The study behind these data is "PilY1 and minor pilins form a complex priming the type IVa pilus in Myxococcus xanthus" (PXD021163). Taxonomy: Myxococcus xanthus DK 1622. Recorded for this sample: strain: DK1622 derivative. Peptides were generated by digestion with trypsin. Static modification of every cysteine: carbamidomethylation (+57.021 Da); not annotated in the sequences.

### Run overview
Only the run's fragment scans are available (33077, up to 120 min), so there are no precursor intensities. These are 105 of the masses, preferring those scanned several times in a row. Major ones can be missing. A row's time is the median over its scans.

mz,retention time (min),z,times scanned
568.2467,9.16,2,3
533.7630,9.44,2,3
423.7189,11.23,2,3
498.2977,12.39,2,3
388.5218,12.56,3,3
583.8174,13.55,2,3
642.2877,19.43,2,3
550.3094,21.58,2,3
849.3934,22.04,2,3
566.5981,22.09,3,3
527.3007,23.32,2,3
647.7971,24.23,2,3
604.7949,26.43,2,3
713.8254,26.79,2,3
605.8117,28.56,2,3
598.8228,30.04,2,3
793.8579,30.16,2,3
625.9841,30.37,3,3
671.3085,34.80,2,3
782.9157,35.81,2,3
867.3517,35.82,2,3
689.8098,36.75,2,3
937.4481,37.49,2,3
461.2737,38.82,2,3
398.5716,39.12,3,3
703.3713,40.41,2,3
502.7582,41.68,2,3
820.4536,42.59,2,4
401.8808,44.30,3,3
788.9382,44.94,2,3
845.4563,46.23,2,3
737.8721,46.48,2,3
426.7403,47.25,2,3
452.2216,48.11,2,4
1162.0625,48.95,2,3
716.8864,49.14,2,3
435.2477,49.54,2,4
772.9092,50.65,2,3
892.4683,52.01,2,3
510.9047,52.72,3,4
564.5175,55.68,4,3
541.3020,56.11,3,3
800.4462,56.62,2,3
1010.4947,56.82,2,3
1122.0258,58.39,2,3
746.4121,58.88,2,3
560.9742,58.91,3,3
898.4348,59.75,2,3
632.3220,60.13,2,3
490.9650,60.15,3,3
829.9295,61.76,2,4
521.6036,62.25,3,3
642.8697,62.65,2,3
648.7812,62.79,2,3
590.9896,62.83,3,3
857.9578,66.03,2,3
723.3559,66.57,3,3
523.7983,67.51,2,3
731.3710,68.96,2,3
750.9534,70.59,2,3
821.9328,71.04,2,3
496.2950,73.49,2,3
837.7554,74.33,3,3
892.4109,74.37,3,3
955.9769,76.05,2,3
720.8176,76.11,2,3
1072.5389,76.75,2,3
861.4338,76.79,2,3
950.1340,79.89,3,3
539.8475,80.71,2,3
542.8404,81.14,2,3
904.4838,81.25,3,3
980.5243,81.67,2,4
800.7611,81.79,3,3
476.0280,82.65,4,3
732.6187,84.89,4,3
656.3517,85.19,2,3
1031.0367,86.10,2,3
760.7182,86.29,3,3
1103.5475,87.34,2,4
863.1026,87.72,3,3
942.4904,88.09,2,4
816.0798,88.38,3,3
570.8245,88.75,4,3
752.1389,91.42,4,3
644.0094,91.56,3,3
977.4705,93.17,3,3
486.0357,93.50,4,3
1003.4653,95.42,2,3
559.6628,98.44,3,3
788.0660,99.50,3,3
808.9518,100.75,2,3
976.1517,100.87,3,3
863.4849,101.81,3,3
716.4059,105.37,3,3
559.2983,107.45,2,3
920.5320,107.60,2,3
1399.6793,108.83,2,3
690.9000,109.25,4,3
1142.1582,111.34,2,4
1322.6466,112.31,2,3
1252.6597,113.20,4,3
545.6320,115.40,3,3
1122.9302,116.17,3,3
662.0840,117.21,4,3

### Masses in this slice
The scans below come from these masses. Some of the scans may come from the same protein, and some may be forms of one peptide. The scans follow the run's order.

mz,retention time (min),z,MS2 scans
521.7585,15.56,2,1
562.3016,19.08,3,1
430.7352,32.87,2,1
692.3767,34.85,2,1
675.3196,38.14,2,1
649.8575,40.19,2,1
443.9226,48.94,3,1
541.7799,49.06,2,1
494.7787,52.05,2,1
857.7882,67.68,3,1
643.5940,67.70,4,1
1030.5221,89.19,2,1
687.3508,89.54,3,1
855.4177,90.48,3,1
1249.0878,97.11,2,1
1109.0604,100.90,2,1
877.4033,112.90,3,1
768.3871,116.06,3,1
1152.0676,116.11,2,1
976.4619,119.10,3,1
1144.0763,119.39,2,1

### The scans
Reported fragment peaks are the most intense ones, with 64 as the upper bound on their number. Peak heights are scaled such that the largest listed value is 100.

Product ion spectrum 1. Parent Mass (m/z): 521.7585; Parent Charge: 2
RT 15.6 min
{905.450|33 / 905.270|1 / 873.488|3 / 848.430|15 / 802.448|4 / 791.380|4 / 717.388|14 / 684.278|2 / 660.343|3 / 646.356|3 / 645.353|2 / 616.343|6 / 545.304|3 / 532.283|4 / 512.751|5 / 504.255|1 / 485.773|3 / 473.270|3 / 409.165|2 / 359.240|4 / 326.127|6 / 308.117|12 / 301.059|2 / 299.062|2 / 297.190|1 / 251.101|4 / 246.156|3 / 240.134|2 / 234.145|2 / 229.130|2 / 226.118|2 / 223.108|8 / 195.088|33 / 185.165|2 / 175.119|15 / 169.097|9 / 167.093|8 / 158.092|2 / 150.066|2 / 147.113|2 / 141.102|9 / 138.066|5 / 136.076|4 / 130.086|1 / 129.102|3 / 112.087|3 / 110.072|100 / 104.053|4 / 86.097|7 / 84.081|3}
Likeliest peptide: HGMTAGELAR
Probability correct: 99%
Assigned peaks: imm(H) (110.072); b2 (195.088); y9 (905.450); y8 (848.430); y1 (175.119); y7 (717.388); b3-H2O (308.117); a2 (167.093); imm(L/I) (86.097); y6 (616.343); b3 (326.127); p-H2O 2+ (512.751); imm(M) (104.053); y3 (359.240); y5 (545.304); imm(R-NH3) (112.087); y2 (246.156); b7 (684.278); y1-NH3 (158.092); b4-H2O (409.165); y2-NH3 (229.130)

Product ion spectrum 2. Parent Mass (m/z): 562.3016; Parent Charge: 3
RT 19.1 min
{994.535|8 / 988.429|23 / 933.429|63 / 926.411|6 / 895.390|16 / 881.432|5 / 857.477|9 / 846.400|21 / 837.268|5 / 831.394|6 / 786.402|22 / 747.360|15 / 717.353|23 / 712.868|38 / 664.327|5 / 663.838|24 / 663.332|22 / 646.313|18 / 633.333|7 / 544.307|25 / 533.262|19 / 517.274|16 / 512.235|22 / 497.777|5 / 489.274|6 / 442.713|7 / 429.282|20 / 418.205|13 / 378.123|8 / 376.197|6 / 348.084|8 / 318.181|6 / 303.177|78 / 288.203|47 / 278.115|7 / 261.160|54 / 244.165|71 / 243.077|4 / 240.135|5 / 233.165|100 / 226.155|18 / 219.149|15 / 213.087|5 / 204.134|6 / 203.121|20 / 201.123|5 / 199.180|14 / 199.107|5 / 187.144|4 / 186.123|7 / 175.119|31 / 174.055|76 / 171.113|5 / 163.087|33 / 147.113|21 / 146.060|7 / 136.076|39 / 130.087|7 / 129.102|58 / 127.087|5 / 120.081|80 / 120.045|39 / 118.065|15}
Likeliest peptide: IFVAMEHANKDGKPK
Probability correct: 99%
Assigned peaks: a2 (233.165); imm(F) (120.081); y2 (244.165); y1-H2O (129.102); b2 (261.160); y13 2+ (712.868); y5 (544.307); y12 2+ iso1 (663.838); y14 2+ (786.402); y12 2+ (663.332); y1 (147.113); y4 (429.282); y2-H2O (226.155); y8 (857.477); y9 (994.535); y1-NH3 (130.087); internal FVA (318.181); b8-H2O (881.432); y9 2+ (497.777)

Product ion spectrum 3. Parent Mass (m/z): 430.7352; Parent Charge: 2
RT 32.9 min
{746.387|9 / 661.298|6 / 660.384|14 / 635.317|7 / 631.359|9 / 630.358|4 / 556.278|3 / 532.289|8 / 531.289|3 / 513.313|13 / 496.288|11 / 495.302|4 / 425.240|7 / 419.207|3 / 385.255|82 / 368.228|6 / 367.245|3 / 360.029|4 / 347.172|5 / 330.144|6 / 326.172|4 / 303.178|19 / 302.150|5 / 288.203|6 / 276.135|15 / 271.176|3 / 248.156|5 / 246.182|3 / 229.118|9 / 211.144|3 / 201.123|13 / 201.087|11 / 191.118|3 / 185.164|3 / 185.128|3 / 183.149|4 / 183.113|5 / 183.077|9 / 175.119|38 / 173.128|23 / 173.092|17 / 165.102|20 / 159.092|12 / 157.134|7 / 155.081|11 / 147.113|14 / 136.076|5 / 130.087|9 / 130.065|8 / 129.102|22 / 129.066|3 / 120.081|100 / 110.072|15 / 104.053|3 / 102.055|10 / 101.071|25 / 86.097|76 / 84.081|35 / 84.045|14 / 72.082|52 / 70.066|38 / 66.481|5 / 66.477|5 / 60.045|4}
Likeliest peptide: EAFQPLR
Probability correct: 99%
Assigned peaks: imm(F) (120.081); y3 (385.255); imm(L/I) (86.097); imm(P) (70.066); y1 (175.119); imm(Q) (101.071); a2 (173.092); internal FQ (276.135); y5 (660.384); imm(E-H2O) (84.045); y4 (513.313); y4-NH3 (496.288); b2 (201.087); a1 (102.055); b2-H2O (183.077); y3-NH3 (368.228); y2 (288.203); b3-H2O (330.144); internal AFQ (347.172); internal PL-CO (183.149); y4-H2O (495.302); internal PL (211.144); y3-H2O (367.245); y2-NH3 (271.176)

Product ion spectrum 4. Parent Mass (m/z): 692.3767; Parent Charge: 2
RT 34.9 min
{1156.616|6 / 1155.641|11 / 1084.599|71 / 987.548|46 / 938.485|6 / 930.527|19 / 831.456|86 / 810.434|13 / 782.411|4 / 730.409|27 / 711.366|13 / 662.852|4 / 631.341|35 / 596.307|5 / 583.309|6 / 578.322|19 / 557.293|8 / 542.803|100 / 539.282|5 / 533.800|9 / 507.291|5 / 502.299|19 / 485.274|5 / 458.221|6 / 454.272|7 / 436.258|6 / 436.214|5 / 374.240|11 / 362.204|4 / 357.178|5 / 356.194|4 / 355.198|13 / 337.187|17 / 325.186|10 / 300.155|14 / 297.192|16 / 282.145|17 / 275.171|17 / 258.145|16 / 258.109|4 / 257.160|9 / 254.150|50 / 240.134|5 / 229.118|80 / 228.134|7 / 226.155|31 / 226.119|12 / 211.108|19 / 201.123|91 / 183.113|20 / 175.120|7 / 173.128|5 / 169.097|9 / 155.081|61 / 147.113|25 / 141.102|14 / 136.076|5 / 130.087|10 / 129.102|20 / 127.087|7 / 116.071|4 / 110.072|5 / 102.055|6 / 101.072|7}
Likeliest peptide: EVAPGVTVEQVQK
Probability correct: 99%
Assigned peaks: y10 2+ (542.803); a2 (201.123); y7 (831.456); b2 (229.118); y10 (1084.599); internal PG (155.081); internal PGV (254.150); y9 (987.548); y5 (631.341); y6 (730.409); y1 (147.113); y1-H2O (129.102); y4 (502.299); b2-H2O (211.108); y11 2+ (578.322); y8 (930.527); b3-H2O (282.145); y2 (275.171); y2-NH3 (258.145); b3 (300.155); internal AP-CO (141.102); internal PGVT (355.198); internal APG (226.119); y11 (1155.641); y3 (374.240); y1-NH3 (130.087); internal VAPG (325.186); y2-H2O (257.160); internal AP (169.097); y10-H2O 2+ (533.800); imm(Q) (101.072); internal PG-CO (127.087); internal QV (228.134); internal PGVTVE (583.309); internal TVEQ (458.221); a1 (102.055); b5-H2O (436.214); internal VEQ (357.178); y4-NH3 (485.274); internal QVQ (356.194); internal EQ (258.109)

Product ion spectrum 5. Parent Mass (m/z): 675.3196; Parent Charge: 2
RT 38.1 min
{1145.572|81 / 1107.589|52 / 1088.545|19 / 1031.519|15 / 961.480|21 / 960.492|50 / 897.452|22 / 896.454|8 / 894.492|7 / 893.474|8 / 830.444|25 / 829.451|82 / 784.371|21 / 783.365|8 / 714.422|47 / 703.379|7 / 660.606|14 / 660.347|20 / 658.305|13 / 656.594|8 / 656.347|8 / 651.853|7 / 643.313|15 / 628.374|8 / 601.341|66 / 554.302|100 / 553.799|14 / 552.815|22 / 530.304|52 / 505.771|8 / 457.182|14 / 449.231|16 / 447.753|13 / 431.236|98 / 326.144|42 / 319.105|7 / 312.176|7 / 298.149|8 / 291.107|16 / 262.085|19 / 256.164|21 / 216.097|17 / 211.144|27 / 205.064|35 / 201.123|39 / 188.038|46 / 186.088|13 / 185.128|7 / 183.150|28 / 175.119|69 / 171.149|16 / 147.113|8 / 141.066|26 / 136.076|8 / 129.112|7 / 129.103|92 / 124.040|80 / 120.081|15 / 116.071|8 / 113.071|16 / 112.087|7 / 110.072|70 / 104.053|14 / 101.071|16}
Likeliest peptide: GM(ox)GGAMDLAVGAQR
Probability correct: 99%
Assigned peaks: y4 (431.236); y8 (829.451); y12 (1145.572); y1 (175.119); y6 (601.341); y5 (530.304); y9 (960.492); y7 (714.422); b5-CH4SO (326.144); b2 (205.064); b2-CH4SO (141.066); y11 (1088.545); b3 (262.085); imm(Q) (101.071); y10 (1031.519); imm(M) (104.053); b6-CH4SO (457.182); internal GGA (186.088); imm(R) (129.112); b4 (319.105); imm(R-NH3) (112.087)

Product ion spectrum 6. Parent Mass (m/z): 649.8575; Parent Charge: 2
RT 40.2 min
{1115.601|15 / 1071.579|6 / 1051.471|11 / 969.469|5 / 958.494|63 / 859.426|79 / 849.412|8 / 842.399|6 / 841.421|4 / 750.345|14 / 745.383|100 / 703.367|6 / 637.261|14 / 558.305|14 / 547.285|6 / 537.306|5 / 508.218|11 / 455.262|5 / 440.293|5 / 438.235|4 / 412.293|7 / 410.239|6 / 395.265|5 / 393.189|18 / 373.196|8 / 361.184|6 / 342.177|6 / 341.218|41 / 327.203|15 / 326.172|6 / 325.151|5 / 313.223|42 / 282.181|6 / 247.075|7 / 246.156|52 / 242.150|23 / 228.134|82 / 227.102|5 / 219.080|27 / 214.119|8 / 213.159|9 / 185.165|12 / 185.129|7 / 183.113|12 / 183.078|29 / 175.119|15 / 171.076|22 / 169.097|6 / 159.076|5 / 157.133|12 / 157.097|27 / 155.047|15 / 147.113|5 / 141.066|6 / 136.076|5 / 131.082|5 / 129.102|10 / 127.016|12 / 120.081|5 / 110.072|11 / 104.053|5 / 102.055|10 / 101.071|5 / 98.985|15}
Likeliest peptide: VGAIVNPTSVDAR
Probability correct: 99%
Assigned peaks: y7 (745.383); b3 (228.134); y8 (859.426); y9 (958.494); y2 (246.156); a4 (313.223); b4 (341.218); b2 (157.097); internal GAI (242.150); y1 (175.119); internal IVN (327.203); internal AI-CO (157.133); internal IV-CO (185.165); a2 (129.102); internal IV (213.159); internal VN (214.119); y7 2+ (373.196); internal AI (185.129); y10 (1071.579); y3 (361.184); y8-NH3 (842.399); y5 (547.285); b6-NH3 (537.306); y8-H2O (841.421)

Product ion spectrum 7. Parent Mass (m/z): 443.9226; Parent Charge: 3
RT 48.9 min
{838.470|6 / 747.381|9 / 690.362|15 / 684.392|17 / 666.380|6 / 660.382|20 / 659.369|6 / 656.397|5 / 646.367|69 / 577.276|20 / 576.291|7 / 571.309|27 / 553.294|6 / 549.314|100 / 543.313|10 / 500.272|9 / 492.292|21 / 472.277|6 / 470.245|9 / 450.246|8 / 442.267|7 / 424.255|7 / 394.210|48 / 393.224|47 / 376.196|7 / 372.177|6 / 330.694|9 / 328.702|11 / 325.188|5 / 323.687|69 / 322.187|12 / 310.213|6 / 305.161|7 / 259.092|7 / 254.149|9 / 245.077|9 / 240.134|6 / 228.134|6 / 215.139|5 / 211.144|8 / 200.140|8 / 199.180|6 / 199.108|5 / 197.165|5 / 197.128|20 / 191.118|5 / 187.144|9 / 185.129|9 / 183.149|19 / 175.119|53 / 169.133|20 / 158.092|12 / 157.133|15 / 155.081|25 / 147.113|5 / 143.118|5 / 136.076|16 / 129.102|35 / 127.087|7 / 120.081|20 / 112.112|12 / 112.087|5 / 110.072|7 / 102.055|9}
Likeliest peptide: LAKEELPGVAFR
Probability correct: 99%
Assigned peaks: y5 (549.314); y6 (646.367); y6 2+ (323.687); y1 (175.119); y3 (393.224); b5 (571.309); internal PG (155.081); y4 (492.292); imm(F) (120.081); internal LP-CO (183.149); b6 (684.392); a2 (157.133); y2 (322.187); y1-NH3 (158.092); a5 (543.313); y9-H2O 2+ (500.272); b2 (185.129); imm(E) (102.055); internal PGV (254.149); internal LP (211.144); internal AK (200.140); internal EE (259.092); y2-NH3 (305.161); internal PG-CO (127.087); b4 (442.267); y3-NH3 (376.196); b4-H2O (424.255); b8 (838.470); internal EEL (372.177); b6-H2O (666.380); b5-H2O (553.294); imm(R-NH3) (112.087); a6 (656.397)
Probable co-eluting peptide: GAVPLFAGR (2+), giving b3 (228.134); b4 (325.188); y4 (450.246); y6 (660.382)

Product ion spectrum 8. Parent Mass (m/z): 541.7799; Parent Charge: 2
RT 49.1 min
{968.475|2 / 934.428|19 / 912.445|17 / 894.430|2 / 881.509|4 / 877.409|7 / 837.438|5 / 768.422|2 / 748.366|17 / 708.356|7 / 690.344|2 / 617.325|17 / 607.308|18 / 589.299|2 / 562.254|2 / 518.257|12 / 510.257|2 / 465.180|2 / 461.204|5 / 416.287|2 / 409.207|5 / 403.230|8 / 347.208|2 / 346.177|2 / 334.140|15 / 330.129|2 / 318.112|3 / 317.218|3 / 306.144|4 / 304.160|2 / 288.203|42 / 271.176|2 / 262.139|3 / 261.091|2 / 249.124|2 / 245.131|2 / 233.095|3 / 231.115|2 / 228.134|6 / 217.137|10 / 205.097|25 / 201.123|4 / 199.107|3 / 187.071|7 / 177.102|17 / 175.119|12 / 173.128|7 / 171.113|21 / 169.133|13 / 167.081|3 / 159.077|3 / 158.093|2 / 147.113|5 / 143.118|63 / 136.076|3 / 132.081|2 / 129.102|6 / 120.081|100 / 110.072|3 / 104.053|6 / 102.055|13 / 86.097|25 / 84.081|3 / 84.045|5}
Likeliest peptide: AVGFTPTFDK
Probability correct: 99%
Assigned peaks: imm(F) (120.081); a2 (143.118); b2 (171.113); y5 (607.308); y8 (912.445); y6 (708.356); y1-H2O (129.102); b3 (228.134); internal PTFD (461.204); y3 (409.207); y1 (147.113); internal GFT (306.144); imm(K-NH3) (84.081); y2 (262.139); internal TP (199.107); y4 (510.257); y5 2+ (304.160); y8-H2O (894.430); y5-H2O (589.299); y6-H2O (690.344); internal FTP (346.177); internal FT (249.124); internal FT-H2O (231.115)
Probable co-eluting peptide: FGEMVDDLR (2+), giving y1 (175.119); b2 (205.097); y2 (288.203); b3 (334.140); y3 (403.230); b4 (465.180); y4 (518.257); y5 (617.325); y6 (748.366); y7 (877.409); y8 (934.428)

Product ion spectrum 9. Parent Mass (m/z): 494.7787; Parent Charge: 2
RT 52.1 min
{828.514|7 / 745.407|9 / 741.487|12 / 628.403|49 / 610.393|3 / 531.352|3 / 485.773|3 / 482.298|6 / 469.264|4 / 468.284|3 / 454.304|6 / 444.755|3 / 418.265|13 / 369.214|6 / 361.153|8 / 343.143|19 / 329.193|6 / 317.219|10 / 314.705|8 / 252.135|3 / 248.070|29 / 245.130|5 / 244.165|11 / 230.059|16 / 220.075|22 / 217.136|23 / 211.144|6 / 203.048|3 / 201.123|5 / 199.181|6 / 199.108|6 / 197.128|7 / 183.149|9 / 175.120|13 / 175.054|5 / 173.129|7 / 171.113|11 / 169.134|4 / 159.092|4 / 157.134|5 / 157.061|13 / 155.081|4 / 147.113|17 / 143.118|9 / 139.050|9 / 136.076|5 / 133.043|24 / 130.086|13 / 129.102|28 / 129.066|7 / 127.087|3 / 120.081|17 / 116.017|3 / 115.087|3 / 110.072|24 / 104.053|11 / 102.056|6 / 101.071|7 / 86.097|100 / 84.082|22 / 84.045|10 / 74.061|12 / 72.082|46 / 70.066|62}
Likeliest peptide: CSLPLTGLK
Probability correct: 99%
Assigned peaks: imm(L/I) (86.097); imm(P) (70.066); y6 (628.403); b2 (248.070); y1-H2O (129.102); a1 (133.043); a2 (220.075); imm(K-NH3) (84.082); b3-H2O (343.143); y1 (147.113); b2-H2O (230.059); y1-NH3 (130.086); y4 (418.265); y7 (741.487); imm(T) (74.061); internal GL (171.113); y3 (317.219); internal LP-CO (183.149); internal GL-CO (143.118); y6 2+ (314.705); b3 (361.153); y8 (828.514); internal LP (211.144); internal PLTG (369.214); internal PLTGL (482.298); y4-NH3 2+ (201.123); y5 (531.352); p-H2O 2+ (485.773); y6-H2O (610.393)

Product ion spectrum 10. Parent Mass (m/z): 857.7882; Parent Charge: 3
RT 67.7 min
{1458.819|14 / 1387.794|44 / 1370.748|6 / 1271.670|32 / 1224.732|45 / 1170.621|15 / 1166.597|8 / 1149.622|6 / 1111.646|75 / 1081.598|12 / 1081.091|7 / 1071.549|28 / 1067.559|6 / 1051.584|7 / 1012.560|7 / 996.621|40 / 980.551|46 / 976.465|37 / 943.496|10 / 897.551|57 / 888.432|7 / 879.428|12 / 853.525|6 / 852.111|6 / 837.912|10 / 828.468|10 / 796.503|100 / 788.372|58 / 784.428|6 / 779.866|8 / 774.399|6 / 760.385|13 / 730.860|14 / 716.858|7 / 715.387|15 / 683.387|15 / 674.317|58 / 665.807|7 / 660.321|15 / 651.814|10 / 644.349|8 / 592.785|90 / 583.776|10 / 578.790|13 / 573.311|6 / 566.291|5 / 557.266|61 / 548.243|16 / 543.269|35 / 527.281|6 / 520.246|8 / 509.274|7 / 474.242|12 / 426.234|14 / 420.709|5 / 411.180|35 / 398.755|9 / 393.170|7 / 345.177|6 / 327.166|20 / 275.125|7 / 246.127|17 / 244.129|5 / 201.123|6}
Likeliest peptide: CIHHIVTDHAYIDVTPQGLILR
Probability correct: 99%
Assigned peaks: y7 (796.503); b10 2+ (592.785); y10 (1111.646); b9 2+ (557.266); b11 2+ (674.317); b13 2+ (788.372); y8 (897.551); y11 (1224.732); y12 (1387.794); y9 (996.621); b8 (976.465); b3 (411.180); internal TPQ (327.166); a2 (246.127); b4 (548.243); b12 2+ (730.860); internal VTPQ (426.234); y13 (1458.819); b6 (760.385); y19 2+ iso1 (1081.598); b15-H2O 2+ (879.428); b10-H2O 2+ (583.776); b14 2+ (837.912); y7 2+ (398.755); a4 (520.246); y19 2+ (1081.091); internal HH (275.125); b15 2+ (888.432); y18 2+ (1012.560); b3-H2O (393.170); y20 2+ (1149.622); internal VT (201.123); p-NH3 3+ (852.111)

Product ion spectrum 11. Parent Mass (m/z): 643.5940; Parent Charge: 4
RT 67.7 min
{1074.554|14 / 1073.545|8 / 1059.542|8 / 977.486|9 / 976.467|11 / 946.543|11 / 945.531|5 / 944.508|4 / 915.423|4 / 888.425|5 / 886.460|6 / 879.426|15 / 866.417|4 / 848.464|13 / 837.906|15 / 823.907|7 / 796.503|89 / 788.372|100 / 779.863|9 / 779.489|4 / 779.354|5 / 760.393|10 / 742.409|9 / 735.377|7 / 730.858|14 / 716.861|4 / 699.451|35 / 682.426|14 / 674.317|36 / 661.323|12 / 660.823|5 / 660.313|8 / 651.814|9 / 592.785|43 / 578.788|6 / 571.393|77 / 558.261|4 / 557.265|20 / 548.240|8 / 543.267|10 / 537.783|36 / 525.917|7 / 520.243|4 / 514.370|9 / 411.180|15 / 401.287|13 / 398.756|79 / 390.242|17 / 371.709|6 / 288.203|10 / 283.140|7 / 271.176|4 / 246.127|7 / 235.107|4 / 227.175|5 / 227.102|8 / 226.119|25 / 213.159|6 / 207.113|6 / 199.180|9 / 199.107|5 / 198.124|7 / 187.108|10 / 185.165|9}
Same neutral mass as scan 10, at another charge and at about the same time. Shared peaks include scan 10's b10 2+, b11 2+, b12 2+, b13 2+, b14 2+, b15 2+, y7 and y7 2+.
Likeliest peptide: CIHHIVTDHAYIDVTPQGLILR
Probability correct: 99%
Assigned peaks: b13 2+ (788.372); y7 (796.503); y7 2+ (398.756); y5 (571.393); b10 2+ (592.785); b11 2+ (674.317); y6 (699.451); internal PQ (226.119); b9 2+ (557.265); y7-NH3 2+ (390.242); b14 2+ (837.906); b3 (411.180); b15-H2O 2+ (879.426); b12 2+ (730.858); y6-NH3 (682.426); y3 (401.287); b5 (661.323); b8 (976.467); y2 (288.203); b6 (760.393); internal IV-CO (185.165); y4 (514.370); internal LI-CO (199.180); b4 (548.240); internal PQG (283.140); b13 3+ (525.917); a2 (246.127); internal PQ-CO (198.124); internal AY-CO (207.113); internal IV (213.159); internal LI (227.175); internal TP (199.107); b15 2+ (888.425); internal AY (235.107); y2-NH3 (271.176); a4 (520.243)

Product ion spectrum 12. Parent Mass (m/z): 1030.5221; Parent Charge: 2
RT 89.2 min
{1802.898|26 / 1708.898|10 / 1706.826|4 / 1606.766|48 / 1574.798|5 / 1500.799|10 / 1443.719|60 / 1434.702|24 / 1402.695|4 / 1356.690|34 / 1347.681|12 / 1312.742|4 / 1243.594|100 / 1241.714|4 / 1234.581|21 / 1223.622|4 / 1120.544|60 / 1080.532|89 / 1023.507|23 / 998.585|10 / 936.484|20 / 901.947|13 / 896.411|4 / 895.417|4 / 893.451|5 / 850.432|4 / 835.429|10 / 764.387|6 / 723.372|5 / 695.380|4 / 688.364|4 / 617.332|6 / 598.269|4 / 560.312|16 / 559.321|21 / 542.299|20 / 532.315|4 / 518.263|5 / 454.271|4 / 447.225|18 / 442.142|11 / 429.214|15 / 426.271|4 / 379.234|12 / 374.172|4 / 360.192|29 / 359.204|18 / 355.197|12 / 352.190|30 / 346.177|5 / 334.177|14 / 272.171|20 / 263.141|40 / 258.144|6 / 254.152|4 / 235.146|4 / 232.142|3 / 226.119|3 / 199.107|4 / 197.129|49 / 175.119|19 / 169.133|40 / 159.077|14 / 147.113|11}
Likeliest peptide: TGVPVYSLYGSTFESLSPR
Probability correct: 99%
Assigned peaks: y11 (1243.594); y10 (1080.532); y13 (1443.719); internal VP (197.129); y14 (1606.766); internal VY (263.141); internal VP-CO (169.133); y12 (1356.690); internal PVY (360.192); y16 (1802.898); y9 (1023.507); y5 (559.321); y5-NH3 (542.299); y8 (936.484); y2 (272.171); y1 (175.119); internal PVYS (447.225); y3 (359.204); internal PVYSL (560.312); internal LYG (334.177); b2 (159.077); y16 2+ (901.947); b4 (355.197); y7 (835.429); b3 (258.144); b6 (617.332); internal PVYSLY (723.372); y16-NH3 2+ (893.451); b5 (454.271); y6 (688.364); a5 (426.271); internal GVP (254.152); internal VY-CO (235.146)

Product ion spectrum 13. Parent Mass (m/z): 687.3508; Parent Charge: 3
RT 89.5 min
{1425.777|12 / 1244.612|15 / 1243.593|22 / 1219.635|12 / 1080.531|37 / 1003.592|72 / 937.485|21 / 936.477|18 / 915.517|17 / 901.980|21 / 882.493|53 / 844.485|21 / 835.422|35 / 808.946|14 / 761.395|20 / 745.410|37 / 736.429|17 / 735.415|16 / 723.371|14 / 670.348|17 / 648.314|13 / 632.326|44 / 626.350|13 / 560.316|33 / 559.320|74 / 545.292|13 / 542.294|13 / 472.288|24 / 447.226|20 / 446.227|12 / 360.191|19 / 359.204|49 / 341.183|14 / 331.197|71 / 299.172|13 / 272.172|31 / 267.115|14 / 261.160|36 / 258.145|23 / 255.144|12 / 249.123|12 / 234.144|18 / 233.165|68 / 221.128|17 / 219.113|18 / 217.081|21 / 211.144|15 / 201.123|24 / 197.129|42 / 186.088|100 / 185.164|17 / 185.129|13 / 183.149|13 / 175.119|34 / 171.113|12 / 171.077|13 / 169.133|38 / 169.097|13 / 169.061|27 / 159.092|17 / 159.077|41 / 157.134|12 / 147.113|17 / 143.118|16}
The same neutral mass as scan 12, at another charge and at about the same time. Shared peaks include scan 12's b3, y1, y2, y3, y5, y8, y10 and y11.
Likeliest peptide: TGVPVYSLYGSTFESLSPR
Probability correct: 99%
Assigned peaks: y5 (559.320); y3 (359.204); b2 (159.077); y10 (1080.531); y1 (175.119); y2 (272.172); y4 (472.288); b3 (258.145); y11 (1243.593); y8 iso1 (937.485); internal PVYS (447.226); internal PVY (360.191); y8 (936.477); y6-H2O (670.348); internal PVYSLY (723.371); y5-NH3 (542.294); y2-NH3 (255.144)

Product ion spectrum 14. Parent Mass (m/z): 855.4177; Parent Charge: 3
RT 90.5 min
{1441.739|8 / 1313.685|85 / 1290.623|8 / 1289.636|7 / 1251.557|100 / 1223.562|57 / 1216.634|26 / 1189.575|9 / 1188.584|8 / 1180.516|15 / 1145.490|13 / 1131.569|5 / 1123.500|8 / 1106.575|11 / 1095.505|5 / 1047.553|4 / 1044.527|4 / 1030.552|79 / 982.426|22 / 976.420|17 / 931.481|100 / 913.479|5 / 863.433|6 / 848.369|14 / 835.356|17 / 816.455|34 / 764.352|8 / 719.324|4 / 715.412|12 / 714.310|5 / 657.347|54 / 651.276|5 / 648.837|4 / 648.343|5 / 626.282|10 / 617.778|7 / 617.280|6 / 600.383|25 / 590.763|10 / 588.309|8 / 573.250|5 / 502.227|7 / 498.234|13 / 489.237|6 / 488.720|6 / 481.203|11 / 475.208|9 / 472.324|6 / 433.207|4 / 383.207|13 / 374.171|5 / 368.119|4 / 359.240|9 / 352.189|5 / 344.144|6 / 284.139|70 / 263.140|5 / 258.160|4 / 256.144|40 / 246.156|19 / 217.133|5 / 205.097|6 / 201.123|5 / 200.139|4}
Likeliest peptide: GTCRPFEQFGAPWVDTDQLLAR
Probability correct: 99%
Assigned peaks: y8 (931.481); b11 (1251.557); y11 (1313.685); y9 (1030.552); internal PW (284.139); a11 (1223.562); y11 2+ (657.347); internal PW-CO (256.144); y7 (816.455); y10 (1216.634); y5 (600.383); y2 (246.156); b10 (1180.516); b7 (848.369); internal PWVD (498.234); internal PWV (383.207); y6 (715.412); b11 2+ (626.282); b10 2+ (590.763); y3 (359.240); b4 (475.208); b9 (1123.500); y13 (1441.739); internal PFEQ (502.227); b11-H2O 2+ iso1 (617.778); b8 2+ (488.720); b11-H2O 2+ (617.280); y4 (472.324); internal FG (205.097); a9 (1095.505); y11-H2O 2+ (648.343); y8-H2O (913.479); internal PWVDTD (714.310); internal PFE (374.171); b6 (719.324); y11-NH3 2+ (648.837)
Probable co-eluting peptide: HDDIPEGAFYMTGSIDEVVENAR (3+), giving b3 (368.119); b4 (481.203); y5 (588.309); b8 (835.356); b9 (982.426); y9 (1044.527); y10 (1131.569); b10 (1145.490); y11 (1188.584); y12 (1289.636)

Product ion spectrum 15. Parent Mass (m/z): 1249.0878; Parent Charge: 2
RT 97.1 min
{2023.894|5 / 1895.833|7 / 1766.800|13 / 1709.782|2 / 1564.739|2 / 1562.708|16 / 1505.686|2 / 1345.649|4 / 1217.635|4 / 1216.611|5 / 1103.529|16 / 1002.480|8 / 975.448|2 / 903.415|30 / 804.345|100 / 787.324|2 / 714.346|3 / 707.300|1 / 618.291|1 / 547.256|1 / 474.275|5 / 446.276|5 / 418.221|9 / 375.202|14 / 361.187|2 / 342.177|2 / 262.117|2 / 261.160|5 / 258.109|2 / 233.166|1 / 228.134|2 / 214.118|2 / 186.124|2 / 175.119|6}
Likeliest peptide: LFNVQEGFGCELTVVPCEGWR
Probability correct: 99%
Assigned peaks: y6 (804.345); y7 (903.415); y13 (1562.708); y9 (1103.529); b3 (375.202); y15 (1766.800); y3 (418.221); y8 (1002.480); y16 (1895.833); y1 (175.119); y10 (1216.611); b2 (261.160); y17 (2023.894); a4 (446.276); b4 (474.275); y11 (1345.649); b6-NH3 (714.346); y14 (1709.782); internal NV-CO (186.124); y6-NH3 (787.324); internal FN (262.117); b9-NH3 (975.448); y12 (1505.686); internal NV (214.118); internal QE (258.109); internal VQ (228.134); internal FNV (361.187); internal NVQ (342.177); y4 (547.256); y5 (707.300); a2 (233.166)

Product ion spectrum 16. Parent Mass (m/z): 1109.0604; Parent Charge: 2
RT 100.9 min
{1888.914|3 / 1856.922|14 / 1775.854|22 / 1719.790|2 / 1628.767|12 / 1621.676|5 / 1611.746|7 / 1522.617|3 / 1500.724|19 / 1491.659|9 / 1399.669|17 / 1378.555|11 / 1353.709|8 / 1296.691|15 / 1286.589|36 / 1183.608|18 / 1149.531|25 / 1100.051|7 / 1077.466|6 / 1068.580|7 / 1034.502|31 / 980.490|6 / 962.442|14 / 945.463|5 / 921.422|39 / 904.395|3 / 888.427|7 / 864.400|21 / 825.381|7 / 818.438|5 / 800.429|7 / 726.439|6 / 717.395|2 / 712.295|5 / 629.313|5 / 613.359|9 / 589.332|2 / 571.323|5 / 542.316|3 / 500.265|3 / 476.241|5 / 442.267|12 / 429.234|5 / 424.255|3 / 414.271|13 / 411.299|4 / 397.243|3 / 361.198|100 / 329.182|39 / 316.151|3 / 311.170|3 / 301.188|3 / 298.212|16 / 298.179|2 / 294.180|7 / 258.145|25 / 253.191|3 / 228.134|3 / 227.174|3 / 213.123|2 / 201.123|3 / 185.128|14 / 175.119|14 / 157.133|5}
Likeliest peptide: TGVAIFQTLHDIGPGSFDWR
Probability correct: 99%
Assigned peaks: y2 (361.198); b4 (329.182); y8 (921.422); y11 (1286.589); y9 (1034.502); b3 (258.145); y10 (1149.531); y15 (1775.854); y7 (864.400); y13 (1500.724); b11 (1183.608); y12 (1399.669); b12 (1296.691); internal AI (185.128); b18 (1856.922); y1 (175.119); a5 (414.271); y14 (1628.767); b5 (442.267); b13 (1353.709); p-H2O 2+ (1100.051); y15 2+ (888.427); b10 (1068.580); y14-NH3 (1611.746); b8-H2O (800.429); y17 2+ (980.490); internal AI-CO (157.133); b6-H2O (571.323); b8 (818.438); b5-H2O (424.255); internal GVA (228.134); b4-H2O (311.170); a4 (301.188); y16 (1888.914); y8-NH3 (904.395); b7 (717.395); b6 (589.332)

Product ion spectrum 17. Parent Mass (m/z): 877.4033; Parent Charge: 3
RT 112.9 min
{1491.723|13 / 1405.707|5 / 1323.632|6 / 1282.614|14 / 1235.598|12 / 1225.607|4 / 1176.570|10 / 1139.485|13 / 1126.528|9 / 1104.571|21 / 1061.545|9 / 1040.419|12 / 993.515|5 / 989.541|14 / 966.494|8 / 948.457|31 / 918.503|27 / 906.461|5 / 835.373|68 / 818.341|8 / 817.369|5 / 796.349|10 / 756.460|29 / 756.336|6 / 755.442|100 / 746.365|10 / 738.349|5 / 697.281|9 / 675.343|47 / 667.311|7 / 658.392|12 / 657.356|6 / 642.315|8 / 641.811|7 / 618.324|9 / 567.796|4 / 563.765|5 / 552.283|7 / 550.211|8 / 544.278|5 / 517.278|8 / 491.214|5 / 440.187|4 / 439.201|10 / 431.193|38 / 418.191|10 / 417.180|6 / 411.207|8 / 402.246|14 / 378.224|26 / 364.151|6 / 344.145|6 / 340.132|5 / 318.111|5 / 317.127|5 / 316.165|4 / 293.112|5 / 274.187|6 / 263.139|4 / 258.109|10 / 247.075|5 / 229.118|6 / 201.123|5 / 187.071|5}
Likeliest peptide: ADAYEFVEDVPAFDLLCGTDQVR
Probability correct: 90%
Assigned peaks: y7 (835.373); y6 (675.343); internal PAFD (431.193); y8 (948.457); y3 (402.246); b10 (1139.485); y13 (1491.723); b9 (1040.419); b7 (796.349); y7 2+ (418.191); b3 (258.109); y13 2+ (746.365); y10 (1176.570); y9 (1061.545); y5 (618.324); b6 (697.281); y4 (517.278); b5 (550.211); y7-NH3 (818.341); internal PAFDLL (657.356); internal VED (344.145); y2 (274.187); internal AYE (364.151); y11 (1323.632); internal VE (229.118); internal VE-CO (201.123); b2 (187.071); internal PAFDL (544.278); internal FVED (491.214); y7-H2O (817.369); internal YE (293.112); internal PAF (316.165)

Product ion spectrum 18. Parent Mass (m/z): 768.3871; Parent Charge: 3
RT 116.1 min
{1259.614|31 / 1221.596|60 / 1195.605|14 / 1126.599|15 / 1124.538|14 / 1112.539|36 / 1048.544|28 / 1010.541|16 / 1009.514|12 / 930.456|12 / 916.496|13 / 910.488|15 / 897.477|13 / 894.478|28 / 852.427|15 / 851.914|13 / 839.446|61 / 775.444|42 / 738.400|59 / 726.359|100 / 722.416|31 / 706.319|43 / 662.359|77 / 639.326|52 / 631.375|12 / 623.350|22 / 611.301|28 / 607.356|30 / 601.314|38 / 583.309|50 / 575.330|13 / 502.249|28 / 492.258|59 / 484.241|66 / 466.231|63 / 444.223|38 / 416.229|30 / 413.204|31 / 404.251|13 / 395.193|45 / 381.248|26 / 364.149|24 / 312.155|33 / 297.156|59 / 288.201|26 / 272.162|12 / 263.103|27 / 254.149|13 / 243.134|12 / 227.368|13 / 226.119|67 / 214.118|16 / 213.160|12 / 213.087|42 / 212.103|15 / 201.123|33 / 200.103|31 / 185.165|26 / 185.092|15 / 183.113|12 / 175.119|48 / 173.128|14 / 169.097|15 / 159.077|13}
Likeliest peptide: ETVTAVPGAAFFDSALSFGM(ox)IR
Probability correct: 99%
Assigned peaks: y6 (726.359); y6-CH4SO (662.359); internal PGA (226.119); b5-H2O (484.241); y7 (839.446); internal PGAA (297.156); y4 (492.258); y5 (639.326); b6-H2O (583.309); y1 (175.119); y7-CH4SO (775.444); b2-H2O (213.087); b6 (601.314); internal PGAAF (444.223); y10 (1112.539); b3-H2O (312.155); y11 (1259.614); internal GAA (200.103); b4-H2O (413.204); y10-CH4SO (1048.544); b5 (502.249); y2 (288.201); y8 (910.488); y11-CH4SO (1195.605); b10 (897.477); internal VPG (254.149); y5-CH4SO (575.330); y16 2+ (851.914); internal VTA (272.162)

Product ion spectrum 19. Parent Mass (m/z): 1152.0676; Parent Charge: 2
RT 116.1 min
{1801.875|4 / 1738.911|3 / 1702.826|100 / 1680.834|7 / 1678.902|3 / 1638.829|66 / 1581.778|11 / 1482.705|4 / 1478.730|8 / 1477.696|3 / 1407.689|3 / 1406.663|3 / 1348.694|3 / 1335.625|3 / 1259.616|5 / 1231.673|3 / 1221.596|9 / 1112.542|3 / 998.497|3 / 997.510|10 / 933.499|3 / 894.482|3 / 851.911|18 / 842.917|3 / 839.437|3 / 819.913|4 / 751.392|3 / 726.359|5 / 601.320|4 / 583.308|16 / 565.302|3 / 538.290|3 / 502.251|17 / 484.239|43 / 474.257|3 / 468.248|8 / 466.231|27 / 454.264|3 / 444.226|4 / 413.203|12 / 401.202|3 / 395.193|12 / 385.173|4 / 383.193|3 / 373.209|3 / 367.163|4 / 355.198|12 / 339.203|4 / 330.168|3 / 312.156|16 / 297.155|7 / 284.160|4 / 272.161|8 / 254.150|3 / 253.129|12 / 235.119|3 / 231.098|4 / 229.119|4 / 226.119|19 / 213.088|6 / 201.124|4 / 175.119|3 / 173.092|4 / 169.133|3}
The same neutral mass as scan 18, in a different charge state and at about the same time. Recurring here: that scan's b5, b6, y1, y6, y7, y10, y11 and y16 2+.
Likeliest peptide: ETVTAVPGAAFFDSALSFGM(ox)IR
Probability correct: 99%
Assigned peaks: y16 (1702.826); y16-CH4SO (1638.829); b5-H2O (484.239); internal PGA (226.119); y16 2+ (851.911); b5 (502.251); b6-H2O (583.308); b3-H2O (312.156); b4-H2O (413.203); y9 (997.510); internal VTA (272.161); internal PGAA (297.155); b2-H2O (213.088); y11 (1259.616); y6 (726.359); internal PGAAF (444.226); y16-CH4SO 2+ (819.913); internal TA (173.092); b6 (601.320); y17 (1801.875); internal TV (201.124); b2 (231.098); internal TVTA (373.209); y1 (175.119); y12 (1406.663); y13 (1477.696); y16-H2O 2+ (842.917); b3 (330.168); a5 (474.257); y10 (1112.542); internal VPG (254.150); y7 (839.437)
Probable co-eluting peptide: VNQPALVVFNPDDGVMTALFR (2+), giving y8 (894.482); y11 (1221.596); y13 (1482.705); y14 (1581.778); y15 (1680.834)

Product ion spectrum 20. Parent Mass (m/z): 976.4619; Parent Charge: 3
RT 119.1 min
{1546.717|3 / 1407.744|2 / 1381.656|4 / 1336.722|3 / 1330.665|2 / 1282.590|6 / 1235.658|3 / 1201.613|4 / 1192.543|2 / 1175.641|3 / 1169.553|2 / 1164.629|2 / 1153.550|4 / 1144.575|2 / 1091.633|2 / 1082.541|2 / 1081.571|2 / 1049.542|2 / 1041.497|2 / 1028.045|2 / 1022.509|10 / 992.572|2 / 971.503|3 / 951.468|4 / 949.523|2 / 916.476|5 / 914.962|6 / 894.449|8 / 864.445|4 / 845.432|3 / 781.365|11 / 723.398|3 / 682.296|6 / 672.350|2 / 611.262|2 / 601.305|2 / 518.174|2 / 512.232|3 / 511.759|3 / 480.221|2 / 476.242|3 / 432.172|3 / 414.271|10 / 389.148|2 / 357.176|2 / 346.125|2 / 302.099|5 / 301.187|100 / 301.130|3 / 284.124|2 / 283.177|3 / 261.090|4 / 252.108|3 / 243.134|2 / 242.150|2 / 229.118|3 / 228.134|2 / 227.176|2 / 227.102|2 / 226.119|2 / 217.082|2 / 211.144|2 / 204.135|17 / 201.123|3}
Likeliest peptide: GGHIDMAVLGAMEVSEEGDLANWMIPGK
Probability correct: 99%
Assigned peaks: y3 (301.187); y2 (204.135); b8 (781.365); b11 (1022.509); y4 (414.271); b9 (894.449); b7 (682.296); b13 (1282.590); internal EGD (302.099); y8 (916.476); internal ME (261.090); y11 (1201.613); b14 (1381.656); b12 (1153.550); b10 (951.468); internal NWM (432.172); y3-H2O (283.177); y14 (1546.717); b10 2+ (476.242); internal ID-CO (201.123); b3 (252.108); b11 2+ (511.759); y7 (845.432); internal ID (229.118); internal NW (301.130); b6 (611.262); y10 (1144.575); b5 (480.221); internal GDLA (357.176); internal LGA (242.150); internal IP (211.144); y11 2+ (601.305); internal SE (217.082); internal GAME (389.148); internal SEE (346.125)

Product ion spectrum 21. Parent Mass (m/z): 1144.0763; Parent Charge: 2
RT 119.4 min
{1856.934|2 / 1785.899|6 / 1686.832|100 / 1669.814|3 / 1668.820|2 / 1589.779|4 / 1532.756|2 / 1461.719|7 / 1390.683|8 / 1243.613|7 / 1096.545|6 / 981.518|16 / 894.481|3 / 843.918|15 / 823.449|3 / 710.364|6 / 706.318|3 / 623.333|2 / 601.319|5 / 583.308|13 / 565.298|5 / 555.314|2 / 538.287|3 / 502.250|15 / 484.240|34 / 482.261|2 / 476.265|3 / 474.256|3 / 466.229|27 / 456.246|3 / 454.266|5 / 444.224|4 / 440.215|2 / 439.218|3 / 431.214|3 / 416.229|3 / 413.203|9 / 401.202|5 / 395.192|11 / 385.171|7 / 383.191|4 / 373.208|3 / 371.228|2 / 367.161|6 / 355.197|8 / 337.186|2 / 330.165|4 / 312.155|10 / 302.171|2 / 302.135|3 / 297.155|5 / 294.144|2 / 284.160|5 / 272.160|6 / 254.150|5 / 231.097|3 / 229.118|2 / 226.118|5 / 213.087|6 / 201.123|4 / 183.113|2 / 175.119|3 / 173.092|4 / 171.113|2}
Relative to scan 19, this peptide measures about 15.98 Da lighter. Recurring here: that scan's b2, b3, b5, b6 and y1. Shifted by that mass: scan 19's y6 to 710.364, y7 to 823.449, y9 to 981.518, y10 to 1096.545, y11 to 1243.613.
Likeliest peptide: ETVTAVPGAAFFDSALSFGMIR
Probability correct: 99%
Assigned peaks: y16 (1686.832); b5-H2O (484.240); y9 (981.518); b5 (502.250); y16 2+ (843.918); b6-H2O (583.308); b3-H2O (312.155); b4-H2O (413.203); y12 (1390.683); y11 (1243.613); y13 (1461.719); internal VTA (272.160); b2-H2O (213.087); y17 (1785.899); y6 (710.364); y10 (1096.545); internal VPG (254.150); internal PGAA (297.155); internal PGA (226.118); b6 (601.319); internal TA (173.092); y15 (1589.779); b3 (330.165); internal TV (201.123); internal PGAAF (444.224); internal TVTA (373.208); b2 (231.097); y4 (476.265); a5 (474.256); b4 (431.214); y1 (175.119); y7 (823.449); y16-NH3 (1669.814); y8 (894.481); internal VTAV (371.228); y5 (623.333); internal TV-H2O (183.113); a3 (302.171); y16-H2O (1668.820); y18 (1856.934); y14 (1532.756); internal AV (171.113)

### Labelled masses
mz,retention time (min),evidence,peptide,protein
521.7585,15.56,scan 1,HGMTAGELAR,DUF1343 domain-containing protein (Q1D4R1)
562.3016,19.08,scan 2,IFVAMEHANKDGKPK,"3-oxoacid CoA-transferase family, subunit B (Q1D5V2)"
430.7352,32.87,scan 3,EAFQPLR,DUF1343 domain-containing protein (Q1D4R1)
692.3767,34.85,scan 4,EVAPGVTVEQVQK,"3-oxoacid CoA-transferase family, subunit B (Q1D5V2)"
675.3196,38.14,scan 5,GM(ox)GGAMDLAVGAQR,"3-oxoacid CoA-transferase family, subunit B (Q1D5V2)"
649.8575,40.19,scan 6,VGAIVNPTSVDAR,DUF1343 domain-containing protein (Q1D4R1)
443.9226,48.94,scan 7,LAKEELPGVAFR,DUF1343 domain-containing protein (Q1D4R1)
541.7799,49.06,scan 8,AVGFTPTFDK,DUF1343 domain-containing protein (Q1D4R1)
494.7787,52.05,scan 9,CSLPLTGLK,"3-oxoacid CoA-transferase family, subunit B (Q1D5V2)"
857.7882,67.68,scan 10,CIHHIVTDHAYIDVTPQGLILR,"3-oxoacid CoA-transferase family, subunit B (Q1D5V2)"
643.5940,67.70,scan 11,CIHHIVTDHAYIDVTPQGLILR,"3-oxoacid CoA-transferase family, subunit B (Q1D5V2)"
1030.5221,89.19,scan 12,TGVPVYSLYGSTFESLSPR,DUF1343 domain-containing protein (Q1D4R1)
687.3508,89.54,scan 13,TGVPVYSLYGSTFESLSPR,DUF1343 domain-containing protein (Q1D4R1)
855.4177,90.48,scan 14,GTCRPFEQFGAPWVDTDQLLAR,DUF1343 domain-containing protein (Q1D4R1)
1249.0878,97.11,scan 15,LFNVQEGFGCELTVVPCEGWR,DUF1343 domain-containing protein (Q1D4R1)
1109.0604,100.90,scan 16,TGVAIFQTLHDIGPGSFDWR,DUF1343 domain-containing protein (Q1D4R1)
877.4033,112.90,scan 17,ADAYEFVEDVPAFDLLCGTDQVR,DUF1343 domain-containing protein (Q1D4R1)
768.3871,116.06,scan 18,ETVTAVPGAAFFDSALSFGM(ox)IR,"3-oxoacid CoA-transferase family, subunit B (Q1D5V2)"
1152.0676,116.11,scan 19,ETVTAVPGAAFFDSALSFGM(ox)IR,"3-oxoacid CoA-transferase family, subunit B (Q1D5V2)"
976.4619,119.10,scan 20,GGHIDMAVLGAMEVSEEGDLANWMIPGK,"3-oxoacid CoA-transferase family, subunit B (Q1D5V2)"
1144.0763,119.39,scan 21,ETVTAVPGAAFFDSALSFGMIR,"3-oxoacid CoA-transferase family, subunit B (Q1D5V2)"

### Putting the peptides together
- Scans 1, 3, 6, 7, 8, 12, 13, 14, 15, 16 and 17: 10 peptides of DUF1343 domain-containing protein (MXAN_4187, Q1D4R1). These scans cover residues 37-49, 93-111, 189-219, 263-306 and 323-372 of its 406 residues.
- Scans 2, 4, 5, 9, 10, 11, 18, 19, 20 and 21: 7 peptides of 3-oxoacid CoA-transferase family, subunit B (MXAN_3789, Q1D5V2). These scans cover residues 72-121, 125-153 and 158-201 of its 218 residues.